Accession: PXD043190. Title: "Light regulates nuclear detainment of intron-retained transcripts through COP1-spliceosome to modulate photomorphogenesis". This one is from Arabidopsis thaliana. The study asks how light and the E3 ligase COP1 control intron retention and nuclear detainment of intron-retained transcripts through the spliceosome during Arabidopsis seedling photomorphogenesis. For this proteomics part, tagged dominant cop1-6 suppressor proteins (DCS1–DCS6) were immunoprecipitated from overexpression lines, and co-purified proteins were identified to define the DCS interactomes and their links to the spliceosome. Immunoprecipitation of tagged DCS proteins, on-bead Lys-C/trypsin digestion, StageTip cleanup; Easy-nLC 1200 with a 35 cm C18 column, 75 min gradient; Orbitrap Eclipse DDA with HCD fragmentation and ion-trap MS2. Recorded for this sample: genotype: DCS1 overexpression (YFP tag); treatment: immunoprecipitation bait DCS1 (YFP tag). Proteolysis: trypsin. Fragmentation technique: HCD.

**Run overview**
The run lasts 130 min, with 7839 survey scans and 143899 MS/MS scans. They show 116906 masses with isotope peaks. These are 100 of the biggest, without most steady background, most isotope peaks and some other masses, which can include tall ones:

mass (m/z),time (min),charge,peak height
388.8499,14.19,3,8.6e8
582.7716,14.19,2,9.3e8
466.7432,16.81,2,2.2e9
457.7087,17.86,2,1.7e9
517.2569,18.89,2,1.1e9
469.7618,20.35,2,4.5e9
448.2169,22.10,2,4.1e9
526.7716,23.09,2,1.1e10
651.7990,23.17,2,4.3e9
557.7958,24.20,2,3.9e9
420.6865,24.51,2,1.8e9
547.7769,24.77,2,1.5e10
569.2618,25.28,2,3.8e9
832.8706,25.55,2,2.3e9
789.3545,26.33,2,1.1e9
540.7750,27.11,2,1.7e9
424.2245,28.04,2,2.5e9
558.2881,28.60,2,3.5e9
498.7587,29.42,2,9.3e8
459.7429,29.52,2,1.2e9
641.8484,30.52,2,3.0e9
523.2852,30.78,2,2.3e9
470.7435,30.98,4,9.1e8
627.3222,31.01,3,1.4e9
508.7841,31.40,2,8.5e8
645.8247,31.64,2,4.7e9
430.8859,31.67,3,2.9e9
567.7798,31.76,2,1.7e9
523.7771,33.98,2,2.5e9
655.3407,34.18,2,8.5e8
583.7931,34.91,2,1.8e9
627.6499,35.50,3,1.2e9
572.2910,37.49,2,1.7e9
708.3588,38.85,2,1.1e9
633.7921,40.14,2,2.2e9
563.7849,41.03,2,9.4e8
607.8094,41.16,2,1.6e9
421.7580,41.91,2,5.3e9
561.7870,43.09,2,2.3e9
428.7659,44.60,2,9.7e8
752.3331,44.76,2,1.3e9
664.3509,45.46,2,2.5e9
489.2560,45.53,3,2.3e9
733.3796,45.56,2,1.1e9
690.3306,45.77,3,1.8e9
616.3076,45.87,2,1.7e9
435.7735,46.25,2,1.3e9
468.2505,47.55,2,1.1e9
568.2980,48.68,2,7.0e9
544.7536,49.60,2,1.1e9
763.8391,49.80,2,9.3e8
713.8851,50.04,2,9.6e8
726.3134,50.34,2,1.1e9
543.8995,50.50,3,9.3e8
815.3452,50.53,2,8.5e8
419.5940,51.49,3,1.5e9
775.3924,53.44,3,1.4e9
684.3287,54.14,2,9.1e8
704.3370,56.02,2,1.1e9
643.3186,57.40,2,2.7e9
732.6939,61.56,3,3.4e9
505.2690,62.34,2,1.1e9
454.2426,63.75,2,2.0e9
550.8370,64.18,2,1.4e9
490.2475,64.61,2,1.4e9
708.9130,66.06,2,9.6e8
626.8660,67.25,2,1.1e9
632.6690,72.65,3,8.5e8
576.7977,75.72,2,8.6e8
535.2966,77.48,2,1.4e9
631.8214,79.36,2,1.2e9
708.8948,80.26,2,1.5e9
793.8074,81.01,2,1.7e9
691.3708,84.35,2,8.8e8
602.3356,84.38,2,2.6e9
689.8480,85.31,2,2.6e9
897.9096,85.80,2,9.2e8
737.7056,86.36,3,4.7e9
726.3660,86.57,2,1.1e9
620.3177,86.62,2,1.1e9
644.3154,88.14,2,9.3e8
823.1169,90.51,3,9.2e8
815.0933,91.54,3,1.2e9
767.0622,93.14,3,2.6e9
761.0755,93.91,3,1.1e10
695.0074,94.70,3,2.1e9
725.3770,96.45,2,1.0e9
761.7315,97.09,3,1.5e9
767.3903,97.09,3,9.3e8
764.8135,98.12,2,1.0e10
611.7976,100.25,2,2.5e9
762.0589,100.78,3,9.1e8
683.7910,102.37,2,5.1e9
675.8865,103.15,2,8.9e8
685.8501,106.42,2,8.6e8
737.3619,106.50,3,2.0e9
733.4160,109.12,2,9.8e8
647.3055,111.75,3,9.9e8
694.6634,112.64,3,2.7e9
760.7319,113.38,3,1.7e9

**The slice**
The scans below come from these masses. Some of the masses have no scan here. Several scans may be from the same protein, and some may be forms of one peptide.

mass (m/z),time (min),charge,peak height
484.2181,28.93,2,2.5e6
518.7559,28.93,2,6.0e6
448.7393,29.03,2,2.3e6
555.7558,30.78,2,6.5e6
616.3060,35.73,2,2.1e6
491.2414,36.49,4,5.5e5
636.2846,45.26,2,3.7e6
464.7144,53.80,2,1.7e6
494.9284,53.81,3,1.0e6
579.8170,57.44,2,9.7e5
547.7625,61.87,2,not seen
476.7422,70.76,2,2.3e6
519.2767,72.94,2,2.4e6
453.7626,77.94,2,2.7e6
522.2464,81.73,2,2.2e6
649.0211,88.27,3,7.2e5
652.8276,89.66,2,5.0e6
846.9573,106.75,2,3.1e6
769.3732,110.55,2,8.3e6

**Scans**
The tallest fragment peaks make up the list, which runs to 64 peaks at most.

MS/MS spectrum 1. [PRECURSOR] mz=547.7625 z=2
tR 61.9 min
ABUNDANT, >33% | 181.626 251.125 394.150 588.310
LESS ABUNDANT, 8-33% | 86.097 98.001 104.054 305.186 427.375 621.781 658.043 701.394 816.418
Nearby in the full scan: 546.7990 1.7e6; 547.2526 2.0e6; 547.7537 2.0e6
Assigned peaks: immonium L/I 86.097; immonium M 104.054; a2 251.125; y3 305.186; b3 394.150; y6 588.310; y7 701.394; y8 816.418
Peptide candidates:
#1 MFDIPADGTK (0.90)
Source protein: Uncharacterized membrane protein At1g16860 (At1g16860, Q9FZ45)

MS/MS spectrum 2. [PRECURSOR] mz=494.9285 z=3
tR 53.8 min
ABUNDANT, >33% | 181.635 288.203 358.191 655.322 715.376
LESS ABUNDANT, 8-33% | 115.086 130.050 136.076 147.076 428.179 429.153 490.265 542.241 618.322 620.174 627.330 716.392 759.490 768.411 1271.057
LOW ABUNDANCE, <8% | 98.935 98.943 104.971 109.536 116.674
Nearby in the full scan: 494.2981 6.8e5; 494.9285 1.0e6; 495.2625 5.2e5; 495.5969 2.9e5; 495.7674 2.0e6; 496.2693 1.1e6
Assigned peaks: y2 288.203; y6 2+ 358.191; int. PQSD 428.179; b4 429.153; y4 490.265; b5 542.241; y5 618.322; a6 627.330; b6 655.322; y6 715.376; b7 768.411
Peptide candidates:
#1 SM[+15.9949]GHILIPQSDLR (0.90)
#2 SMGH[+15.9949]ILIPQSDLR (0.05)
Source protein: Pre-mRNA-processing-splicing factor 8A (PRP8A, Q9SSD2) (or a close relative)

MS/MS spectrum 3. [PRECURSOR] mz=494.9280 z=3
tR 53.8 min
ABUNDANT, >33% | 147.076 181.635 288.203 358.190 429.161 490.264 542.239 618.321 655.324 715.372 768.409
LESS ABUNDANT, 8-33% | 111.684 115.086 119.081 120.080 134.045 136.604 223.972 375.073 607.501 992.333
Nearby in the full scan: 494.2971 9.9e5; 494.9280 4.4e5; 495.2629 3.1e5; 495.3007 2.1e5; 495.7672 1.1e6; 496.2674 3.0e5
The same precursor as scan 2 and at about the same time. Shared peaks include that scan's b5, b6, b7, y2, y4, y5, y6 and y6 2+.
Assigned peaks: y2 288.203; y6 2+ 358.190; b4 429.161; y4 490.264; b5 542.239; y5 618.321; b6 655.324; y6 715.372; b7 768.409
Peptide candidates:
#1 SM[+15.9949]GHILIPQSDLR (0.90)
#2 SMGH[+15.9949]ILIPQSDLR (0.05)
Source protein: Pre-mRNA-processing-splicing factor 8A (PRP8A, Q9SSD2) (or a close relative)

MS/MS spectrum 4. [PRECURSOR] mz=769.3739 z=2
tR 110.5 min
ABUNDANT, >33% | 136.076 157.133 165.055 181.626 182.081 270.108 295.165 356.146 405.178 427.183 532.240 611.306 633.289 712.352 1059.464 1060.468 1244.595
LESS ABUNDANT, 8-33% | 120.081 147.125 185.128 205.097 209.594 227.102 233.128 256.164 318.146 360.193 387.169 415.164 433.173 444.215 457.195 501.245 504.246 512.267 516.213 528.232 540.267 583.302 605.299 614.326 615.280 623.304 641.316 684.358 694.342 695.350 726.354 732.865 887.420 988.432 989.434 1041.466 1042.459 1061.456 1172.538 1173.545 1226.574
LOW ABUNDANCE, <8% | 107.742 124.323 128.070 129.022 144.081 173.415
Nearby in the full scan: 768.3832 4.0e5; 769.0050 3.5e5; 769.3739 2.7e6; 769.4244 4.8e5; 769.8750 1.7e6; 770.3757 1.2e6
Assigned peaks: immonium Y 136.076; y1 182.081; int. ALA 256.164; b3 270.108; y2 295.165; int. GPY 318.146; int. PEE 356.146; int. PYV 360.193; a4 405.178; b4-H2O 415.164; int. PEEA 427.183; b4 433.173; int. TPEE 457.195; a5 504.246; b5 532.240; int. PEEAL 540.267; int. PEEALA 611.306; b6-H2O 615.280; b6 633.289; b9 988.432; b10 1059.464; b11 1172.538
Peptide candidates:
#1 DGPYVTPEEALAIY (0.99)
Source protein: Pre-mRNA-processing-splicing factor 8A (PRP8A, Q9SSD2)

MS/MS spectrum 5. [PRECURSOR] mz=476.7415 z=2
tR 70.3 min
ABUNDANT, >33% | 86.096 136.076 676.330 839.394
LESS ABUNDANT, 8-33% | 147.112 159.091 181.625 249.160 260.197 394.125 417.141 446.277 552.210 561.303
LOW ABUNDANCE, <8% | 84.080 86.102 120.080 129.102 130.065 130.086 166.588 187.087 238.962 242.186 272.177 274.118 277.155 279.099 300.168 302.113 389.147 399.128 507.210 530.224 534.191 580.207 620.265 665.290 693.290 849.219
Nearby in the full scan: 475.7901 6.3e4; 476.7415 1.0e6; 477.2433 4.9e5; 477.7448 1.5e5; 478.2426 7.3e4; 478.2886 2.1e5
Assigned peaks: immonium K-NH3 84.080; immonium L/I 86.096; y1-H2O 129.102; y1-NH3 130.086; immonium Y 136.076; y1 147.112; immonium W 159.091; y2-H2O 242.186; a2 249.160; y2 260.197; int. WL-CO 272.177; int. DW-CO 274.118; b2 277.155; int. YD 279.099; int. WL 300.168; int. DW 302.113; int. YDD 394.125; int. DDW 417.141; y3 446.277; b4 507.210; int. DDWL 530.224; y4 561.303; int. YDDW 580.207; a5 665.290; y5 676.330; b5 693.290; y6 839.394
Peptide candidates:
#1 IYDDWLK (0.99)
Source protein: Pre-mRNA-processing-splicing factor 8A (PRP8A, Q9SSD2)

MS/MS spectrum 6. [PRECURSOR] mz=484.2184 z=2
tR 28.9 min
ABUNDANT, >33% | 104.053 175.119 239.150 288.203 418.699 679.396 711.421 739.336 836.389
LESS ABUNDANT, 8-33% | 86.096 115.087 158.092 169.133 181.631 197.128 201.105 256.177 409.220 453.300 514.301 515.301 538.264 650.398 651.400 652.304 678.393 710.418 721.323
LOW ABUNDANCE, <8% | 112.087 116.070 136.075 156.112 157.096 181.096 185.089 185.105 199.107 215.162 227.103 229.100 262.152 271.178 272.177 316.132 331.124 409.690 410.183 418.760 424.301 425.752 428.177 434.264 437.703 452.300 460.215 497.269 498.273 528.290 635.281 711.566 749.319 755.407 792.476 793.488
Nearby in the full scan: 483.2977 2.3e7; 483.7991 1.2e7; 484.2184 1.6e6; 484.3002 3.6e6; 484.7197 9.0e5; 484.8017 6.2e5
Assigned peaks: immonium M 104.053; immonium R-NH3 112.087; y1-NH3 158.092; y1 175.119; a2 201.105; b2 229.100; y2 262.152; b3 316.132; int. SNE 331.124; y3 409.220; y7-H2O 2+ 409.690; y7-NH3 2+ 410.183; y7 2+ 418.699; int. PSNE 428.177; y4 538.264; y5-NH3 635.281; y5 652.304; y6-H2O 721.323; y6 739.336; y7 836.389
Peptide candidates:
#1 MPSNEFSR (0.99)
Source protein: Proliferating cellular nuclear antigen 1 (PCNA, Q9M7Q7)
Likely also present: VRPVPEIR/2 at m/z 483.30, with b2 256.177; y2 288.203; b4 452.300; y4 514.301; b6 678.393; y6 710.418

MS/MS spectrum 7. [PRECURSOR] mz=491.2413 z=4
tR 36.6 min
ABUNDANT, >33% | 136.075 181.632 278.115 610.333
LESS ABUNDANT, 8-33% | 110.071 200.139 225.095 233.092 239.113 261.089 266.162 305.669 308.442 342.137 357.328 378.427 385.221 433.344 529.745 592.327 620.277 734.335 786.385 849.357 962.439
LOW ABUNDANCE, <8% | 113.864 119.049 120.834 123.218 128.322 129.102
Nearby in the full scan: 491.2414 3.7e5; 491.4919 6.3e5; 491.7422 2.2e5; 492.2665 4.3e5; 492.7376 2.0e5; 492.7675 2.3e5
Assigned peaks: immonium H 110.071; y1-H2O 129.102; immonium Y 136.075; int. TH 239.113; b2-NH3 261.089; y2-H2O 266.162; b2 278.115; y5 2+ 305.669; y3 385.221; y5-H2O 592.327; y5 610.333; int. PHEGQA 620.277; y14 2+ 786.385
Peptide candidates:
#1 YNIDNPHEGQALPQTHK (0.90)
Source protein: Transmembrane emp24 domain-containing protein p24delta10 (At1g69460, Q8VY92)

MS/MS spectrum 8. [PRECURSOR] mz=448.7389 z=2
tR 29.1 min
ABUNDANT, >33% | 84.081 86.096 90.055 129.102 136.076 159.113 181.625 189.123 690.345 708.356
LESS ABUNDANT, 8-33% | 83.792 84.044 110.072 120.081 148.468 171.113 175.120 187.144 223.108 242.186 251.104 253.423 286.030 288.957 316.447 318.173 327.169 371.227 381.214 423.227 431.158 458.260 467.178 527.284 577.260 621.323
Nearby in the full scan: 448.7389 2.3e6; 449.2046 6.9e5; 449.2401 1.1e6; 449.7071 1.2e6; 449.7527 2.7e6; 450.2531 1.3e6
Assigned peaks: immonium E-H2O 84.044; immonium K-NH3 84.081; immonium L/I 86.096; y1 90.055; immonium Y 136.076; y2-H2O 171.113; y2 189.123; int. SY-CO 223.108; b2 242.186; int. SY 251.104; b3 371.227; b4 458.260; int. ESYS 467.178; b5 621.323; b6-H2O 690.345; b6 708.356
Peptide candidates:
#1 LKESYSVA (0.99)
Source protein: Pre-mRNA-processing-splicing factor 8A (PRP8A, Q9SSD2)

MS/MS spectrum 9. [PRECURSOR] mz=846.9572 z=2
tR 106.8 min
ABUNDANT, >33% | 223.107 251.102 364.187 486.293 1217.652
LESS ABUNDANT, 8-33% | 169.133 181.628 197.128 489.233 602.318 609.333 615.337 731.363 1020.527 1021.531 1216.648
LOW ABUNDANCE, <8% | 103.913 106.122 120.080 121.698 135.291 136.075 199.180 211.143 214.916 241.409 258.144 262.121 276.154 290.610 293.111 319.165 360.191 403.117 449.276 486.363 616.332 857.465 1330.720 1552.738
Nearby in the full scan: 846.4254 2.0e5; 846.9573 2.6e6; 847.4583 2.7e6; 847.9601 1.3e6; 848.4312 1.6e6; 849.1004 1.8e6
Assigned peaks: immonium Y 136.075; int. PV-CO 169.133; int. PV 197.128; int. IP 211.143; a2 223.107; b2 251.102; y2-H2O 258.144; y2 276.154; int. YE 293.111; int. PVY 360.191; b3 364.187; y4 486.293; int. PVYE 489.233; int. PVYEI 602.318; y5 615.337; int. PVYEIE 731.363; y7 857.465; y8 1020.527; y10 1216.648
Peptide candidates:
#1 SYLIPVYEIEPLEK (0.99)
Source protein: Pre-mRNA-processing-splicing factor 8A (PRP8A, Q9SSD2)

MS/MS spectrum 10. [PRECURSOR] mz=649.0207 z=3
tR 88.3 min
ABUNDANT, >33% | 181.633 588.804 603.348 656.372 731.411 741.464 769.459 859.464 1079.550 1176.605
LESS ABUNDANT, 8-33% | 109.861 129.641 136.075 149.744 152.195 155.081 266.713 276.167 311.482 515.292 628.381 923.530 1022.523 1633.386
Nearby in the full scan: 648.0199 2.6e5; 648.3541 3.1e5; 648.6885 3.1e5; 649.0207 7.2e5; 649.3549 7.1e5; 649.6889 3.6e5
Assigned peaks: immonium Y 136.075; int. PG 155.081; y2 276.167; y10 2+ 588.804; y5 603.348; a6 628.381; b6 656.372; y6 731.411; a7 741.464; b7 769.459; y7 859.464; b9 923.530; y8 1022.523; y9 1079.550; y10 1176.605
Peptide candidates:
#1 DRTGLLLPGYQQDLVTR (0.99)
Source protein: Beta-D-xylosidase 1 (BXL1, Q9FGY1)

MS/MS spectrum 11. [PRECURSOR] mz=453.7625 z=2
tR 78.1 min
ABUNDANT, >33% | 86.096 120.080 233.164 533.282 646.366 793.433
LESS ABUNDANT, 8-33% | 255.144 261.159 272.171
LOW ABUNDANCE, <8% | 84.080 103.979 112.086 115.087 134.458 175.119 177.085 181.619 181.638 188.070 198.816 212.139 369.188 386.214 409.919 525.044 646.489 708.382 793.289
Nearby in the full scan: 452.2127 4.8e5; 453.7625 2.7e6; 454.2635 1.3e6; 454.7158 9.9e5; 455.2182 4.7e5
Assigned peaks: immonium L/I 86.096; immonium R-NH3 112.086; immonium F 120.080; y1 175.119; a2 233.164; y2-NH3 255.144; b2 261.159; y2 272.171; y3-NH3 369.188; y3 386.214; y4 533.282; y5 646.366; y6 793.433
Peptide candidates:
#1 IFIFNPR (0.99)
Source protein: Pre-mRNA-processing-splicing factor 8A (PRP8A, Q9SSD2) (or a close relative)

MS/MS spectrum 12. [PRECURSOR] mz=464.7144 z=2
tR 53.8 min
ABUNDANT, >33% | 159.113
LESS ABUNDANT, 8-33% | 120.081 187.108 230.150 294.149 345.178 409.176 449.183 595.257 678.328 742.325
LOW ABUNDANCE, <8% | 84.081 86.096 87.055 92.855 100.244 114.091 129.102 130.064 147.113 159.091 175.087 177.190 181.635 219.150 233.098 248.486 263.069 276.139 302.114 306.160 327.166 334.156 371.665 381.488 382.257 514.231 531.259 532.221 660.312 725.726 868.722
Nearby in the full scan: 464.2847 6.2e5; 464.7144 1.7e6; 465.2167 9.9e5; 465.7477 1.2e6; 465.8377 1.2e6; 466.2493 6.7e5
Assigned peaks: immonium K-NH3 84.081; immonium F 120.081; y1-H2O 129.102; y1 147.113; immonium W 159.091; a2 159.113; b2 187.108; y2-CH4SO 230.150; int. DM[+15.9949] 263.069; y2-H2O 276.139; y2 294.149; int. WD 302.114; int. FW-CO 306.160; int. FW 334.156; y3-CH4SO 345.178; y5 2+ 371.665; y3 409.176; int. FWD 449.183; y4-CH4SO 531.259; y4 595.257; y5-CH4SO 678.328; y5 742.325
Peptide candidates:
#1 SVFWDM[+15.9949]K (0.99)
Source protein: Pre-mRNA-processing-splicing factor 8A (PRP8A, Q9SSD2) (or a close relative)

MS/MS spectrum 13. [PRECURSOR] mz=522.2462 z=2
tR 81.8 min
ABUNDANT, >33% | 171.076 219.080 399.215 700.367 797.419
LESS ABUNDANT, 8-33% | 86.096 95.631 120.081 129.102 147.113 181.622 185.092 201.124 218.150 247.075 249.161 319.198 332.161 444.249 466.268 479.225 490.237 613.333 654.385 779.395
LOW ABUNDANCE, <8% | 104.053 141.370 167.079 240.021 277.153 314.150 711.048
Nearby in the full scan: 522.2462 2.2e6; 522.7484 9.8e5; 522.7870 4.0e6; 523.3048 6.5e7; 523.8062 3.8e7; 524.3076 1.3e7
Assigned peaks: immonium M 104.053; immonium F 120.081; y1-H2O 129.102; y1 147.113; int. PS 185.092; y2-NH3 201.124; y2 218.150; a2 219.080; b2 247.075; int. PSF-H2O 314.150; y3 319.198; int. PSF 332.161; y7 2+ 399.215; y4 466.268; y5 613.333; y6 700.367; y7 797.419
Peptide candidates:
#1 DMPSFFTAK (0.99)
Source protein: Pre-mRNA-processing-splicing factor 8A (PRP8A, Q9SSD2) (or a close relative)

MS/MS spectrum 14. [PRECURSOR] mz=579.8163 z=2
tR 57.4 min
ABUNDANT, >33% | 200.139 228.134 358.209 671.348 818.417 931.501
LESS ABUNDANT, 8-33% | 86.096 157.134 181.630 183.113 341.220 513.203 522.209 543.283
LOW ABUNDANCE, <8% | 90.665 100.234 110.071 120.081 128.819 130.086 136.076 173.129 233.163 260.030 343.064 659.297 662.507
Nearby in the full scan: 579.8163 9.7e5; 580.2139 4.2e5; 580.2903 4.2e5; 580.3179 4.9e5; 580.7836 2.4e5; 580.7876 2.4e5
Assigned peaks: immonium L/I 86.096; immonium F 120.081; y1-NH3 130.086; a2 200.139; b2 228.134; b3 341.220; y4 358.209; y8 671.348; y9 818.417; y10 931.501
Peptide candidates:
#1 NIIFGAANPGGK (0.90)
Source protein: Beta-D-xylosidase 1 (BXL1, Q9FGY1)

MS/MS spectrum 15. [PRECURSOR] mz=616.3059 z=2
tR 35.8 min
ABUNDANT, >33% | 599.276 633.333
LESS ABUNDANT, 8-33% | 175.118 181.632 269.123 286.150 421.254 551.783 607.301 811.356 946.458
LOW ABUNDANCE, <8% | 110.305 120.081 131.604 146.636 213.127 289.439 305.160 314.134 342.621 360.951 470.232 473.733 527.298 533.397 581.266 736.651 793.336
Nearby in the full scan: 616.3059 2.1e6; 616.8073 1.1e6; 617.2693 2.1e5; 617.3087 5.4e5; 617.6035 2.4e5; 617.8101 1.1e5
Assigned peaks: immonium F 120.081; y1 175.118; b2-NH3 269.123; b2 286.150; y2-NH3 305.160; int. PTD 314.134; y3 421.254; int. RPTD 470.232; y8 2+ 473.733; y9 2+ 551.783; b5-H2O 581.266; b5 599.276; parent-H2O 2+ 607.301; y5 633.333; b7 811.356; y8 946.458
Peptide candidates:
#1 ERPTDPDVFR (0.99)
Source protein: Tetratricopeptide repeat (TPR)-like superfamily protein (At1g78915, F4IBX5)

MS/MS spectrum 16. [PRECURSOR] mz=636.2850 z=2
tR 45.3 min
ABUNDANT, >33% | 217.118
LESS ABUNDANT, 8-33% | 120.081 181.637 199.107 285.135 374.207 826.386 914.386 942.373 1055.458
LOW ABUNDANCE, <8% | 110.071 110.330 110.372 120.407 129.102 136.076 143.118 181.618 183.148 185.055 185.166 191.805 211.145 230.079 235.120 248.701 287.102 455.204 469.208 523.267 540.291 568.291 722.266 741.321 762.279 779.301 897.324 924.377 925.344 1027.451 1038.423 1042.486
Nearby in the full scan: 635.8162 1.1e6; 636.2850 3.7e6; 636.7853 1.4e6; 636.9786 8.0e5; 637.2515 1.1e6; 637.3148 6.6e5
Assigned peaks: immonium H 110.071; immonium Y 136.076; int. LP-CO 183.148; y2-H2O 199.107; int. LP 211.145; y2 217.118; b2 230.079; int. PH 235.120; b3 287.102; int. YLP 374.207; int. PHGY 455.204; int. PHGYL 568.291; b8-NH3 762.279; b8 779.301; b9-H2O 924.377; b9-NH3 925.344; b9 942.373; b10-NH3 1038.423; y10 1042.486; b10 1055.458
Peptide candidates:
#1 DNGSNPHGYLPT (0.75)
Source protein: Pre-mRNA-processing-splicing factor 8A (PRP8A, Q9SSD2), if the peptide is right

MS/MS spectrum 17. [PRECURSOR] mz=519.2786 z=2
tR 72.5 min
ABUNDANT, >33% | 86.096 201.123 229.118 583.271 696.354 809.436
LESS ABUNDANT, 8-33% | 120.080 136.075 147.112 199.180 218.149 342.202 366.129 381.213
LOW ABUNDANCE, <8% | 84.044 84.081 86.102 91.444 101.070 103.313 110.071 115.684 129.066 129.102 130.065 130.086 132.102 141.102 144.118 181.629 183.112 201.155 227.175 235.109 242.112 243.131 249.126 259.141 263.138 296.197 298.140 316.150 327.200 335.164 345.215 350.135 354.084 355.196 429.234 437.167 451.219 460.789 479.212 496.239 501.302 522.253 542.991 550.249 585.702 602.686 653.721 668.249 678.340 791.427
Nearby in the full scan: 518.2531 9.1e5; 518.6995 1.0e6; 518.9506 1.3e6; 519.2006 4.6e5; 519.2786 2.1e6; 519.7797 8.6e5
Assigned peaks: immonium K-NH3 84.081; immonium L/I 86.096; y1-H2O 129.102; y1-NH3 130.086; immonium Y 136.075; y1 147.112; int. LI-CO 199.180; a2 201.123; y2 218.149; int. LI 227.175; b2 229.118; int. YA 235.109; int. LSD-H2O 298.140; int. LSD 316.150; b3 342.202; int. DYA 350.135; int. SDY 366.129; y3 381.213; int. ILSD 429.234; int. SDYA 437.167; y4-NH3 479.212; y4 496.239; y5 583.271; y6-H2O 678.340; y6 696.354; y7-H2O 791.427; y7 809.436
Peptide candidates:
#1 DLILSDYAK (0.99)
Source protein: Pre-mRNA-processing-splicing factor 8A (PRP8A, Q9SSD2) (or a close relative)

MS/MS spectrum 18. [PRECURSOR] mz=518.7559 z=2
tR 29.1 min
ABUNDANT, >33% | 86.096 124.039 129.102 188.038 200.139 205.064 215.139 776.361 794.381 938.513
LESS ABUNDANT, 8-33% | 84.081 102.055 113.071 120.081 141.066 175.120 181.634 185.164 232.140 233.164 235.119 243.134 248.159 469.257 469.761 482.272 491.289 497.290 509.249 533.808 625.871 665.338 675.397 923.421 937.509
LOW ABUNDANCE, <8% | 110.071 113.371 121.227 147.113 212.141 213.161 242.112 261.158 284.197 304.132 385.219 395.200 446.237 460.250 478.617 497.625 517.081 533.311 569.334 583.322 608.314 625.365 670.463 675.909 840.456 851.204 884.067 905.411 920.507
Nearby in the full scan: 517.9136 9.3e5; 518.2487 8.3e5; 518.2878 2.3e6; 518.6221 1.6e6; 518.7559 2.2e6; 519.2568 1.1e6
Assigned peaks: immonium L/I 86.096; immonium E 102.055; y1 175.120; a2 215.139; y2 232.140; b2 243.134; y3 395.200; y4 509.249; y5 608.314; y6 665.338; y7-H2O 776.361; y7 794.381; y8-H2O 905.411; y8 923.421
Peptide candidates:
#1 LEEGVNYGR (0.99)
Source protein: Ran-binding protein M homolog (RANBPM, F4HYD7)
Likely also present: GM[+15.9949]VLAKPGSITPHTK/3 at m/z 518.29, with y1 147.113; b2 205.064; y2 248.159; b3 304.132; y3 385.219; y4 482.272; y5 583.322; y8 840.456; y9 937.509

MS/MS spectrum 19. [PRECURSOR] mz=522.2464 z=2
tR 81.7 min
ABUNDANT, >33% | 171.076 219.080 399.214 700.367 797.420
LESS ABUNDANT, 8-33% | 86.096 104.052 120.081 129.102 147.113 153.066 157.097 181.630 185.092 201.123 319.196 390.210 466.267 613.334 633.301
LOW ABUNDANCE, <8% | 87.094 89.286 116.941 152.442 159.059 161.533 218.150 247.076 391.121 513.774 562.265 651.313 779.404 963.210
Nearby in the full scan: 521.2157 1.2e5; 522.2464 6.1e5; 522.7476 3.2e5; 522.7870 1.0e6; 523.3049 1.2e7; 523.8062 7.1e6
The same precursor as scan 13 and at about the same time. Recurring here: scan 13's y1, y2, y3, y4, y5, y6, y7 and y7 2+.
Assigned peaks: immonium M 104.052; immonium F 120.081; y1-H2O 129.102; y1 147.113; int. PS-CO 157.097; int. PS 185.092; y2-NH3 201.123; y2 218.150; a2 219.080; b2 247.076; y3 319.196; y7-H2O 2+ 390.210; y7 2+ 399.214; y4 466.267; y5 613.334; int. PSFFTA 651.313; y6 700.367; y7-H2O 779.404; y7 797.420
Peptide candidates:
#1 DMPSFFTAK (0.99)
Source protein: Pre-mRNA-processing-splicing factor 8A (PRP8A, Q9SSD2) (or a close relative)

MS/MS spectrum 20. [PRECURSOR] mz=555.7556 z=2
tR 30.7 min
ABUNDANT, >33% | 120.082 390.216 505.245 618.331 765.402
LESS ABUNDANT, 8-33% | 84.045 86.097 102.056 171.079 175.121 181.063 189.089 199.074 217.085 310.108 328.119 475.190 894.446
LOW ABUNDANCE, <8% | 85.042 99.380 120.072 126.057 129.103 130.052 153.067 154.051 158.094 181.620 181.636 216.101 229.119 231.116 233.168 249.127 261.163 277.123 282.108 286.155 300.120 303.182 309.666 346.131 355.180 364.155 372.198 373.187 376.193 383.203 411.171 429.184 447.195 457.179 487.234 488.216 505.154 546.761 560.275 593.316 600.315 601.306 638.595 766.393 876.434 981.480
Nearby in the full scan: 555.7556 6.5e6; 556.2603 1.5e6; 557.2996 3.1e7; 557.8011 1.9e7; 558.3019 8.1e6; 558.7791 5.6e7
Assigned peaks: immonium E-H2O 84.045; immonium L/I 86.097; a1 102.056; immonium F 120.082; y1-NH3 158.094; y1 175.121; a2 189.089; b2-H2O 199.074; int. SQ 216.101; b2 217.085; int. FI-CO 233.168; int. EF-CO 249.127; int. FI 261.163; int. EF 277.123; y2-NH3 286.155; y2 303.182; y5 2+ 309.666; b3-H2O 328.119; b3 346.131; int. SEF 364.155; y3-NH3 373.187; int. FID 376.193; y6 2+ 383.203; y3 390.216; b4-H2O 475.190; y4-H2O 487.234; y4-NH3 488.216; y4 505.245; parent-H2O 2+ 546.761; y5-H2O 600.315; y5-NH3 601.306; y5 618.331; y6 765.402; y7-H2O 876.434; y7 894.446; y8 981.480
Peptide candidates:
#1 ESEFIDSQR (0.99)
Source protein: Pre-mRNA-processing-splicing factor 8A (PRP8A, Q9SSD2) (or a close relative)

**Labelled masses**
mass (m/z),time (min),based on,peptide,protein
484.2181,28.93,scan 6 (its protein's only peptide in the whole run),MPSNEFSR,PCNA (rests on one peptide)
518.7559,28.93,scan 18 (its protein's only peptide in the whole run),LEEGVNYGR,RANBPM (rests on one peptide)
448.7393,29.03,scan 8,LKESYSVA,PRP8A
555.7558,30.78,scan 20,ESEFIDSQR,PRP8A (or a close relative)
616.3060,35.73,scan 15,ERPTDPDVFR,Tetratricopeptide repeat (TPR)-like superfamily protein (F4IBX5)
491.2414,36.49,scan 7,YNIDNPHEGQALPQTHK,At1g69460
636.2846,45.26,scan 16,DNGSNPHGYLPT (uncertain),"PRP8A, if the peptide is right"
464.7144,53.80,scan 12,SVFWDM[+15.9949]K,PRP8A (or a close relative)
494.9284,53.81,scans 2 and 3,SM[+15.9949]GHILIPQSDLR (site uncertain),PRP8A (or a close relative)
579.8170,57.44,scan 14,NIIFGAANPGGK,BXL1
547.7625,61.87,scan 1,MFDIPADGTK,At1g16860
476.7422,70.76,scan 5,IYDDWLK,PRP8A
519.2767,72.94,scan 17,DLILSDYAK,PRP8A (or a close relative)
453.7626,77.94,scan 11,IFIFNPR,PRP8A (or a close relative)
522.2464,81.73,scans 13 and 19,DMPSFFTAK,PRP8A (or a close relative)
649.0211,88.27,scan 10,DRTGLLLPGYQQDLVTR,BXL1
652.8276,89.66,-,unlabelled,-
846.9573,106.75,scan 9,SYLIPVYEIEPLEK,PRP8A
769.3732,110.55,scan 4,DGPYVTPEEALAIY,PRP8A

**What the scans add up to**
- Scans 2, 3, 4, 5, 8, 9, 11, 12, 13, 17, 19 and 20: 10 peptides of Pre-mRNA-processing-splicing factor 8A (PRP8A, Q9SSD2). These scans cover residues 282-290, 820-833, 869-876, 926-939, 1175-1181, 1353-1365, 1400-1408, 1831-1837, 1943-1949 and 2009-2017 of its 2359 residues. 6 of the peptides could also come from a close relative. Scan 16 may belong here too.
- Scans 10 and 14: 2 peptides of Beta-D-xylosidase 1 (BXL1, Q9FGY1). These scans cover residues 503-519 and 568-579 of its 774 residues.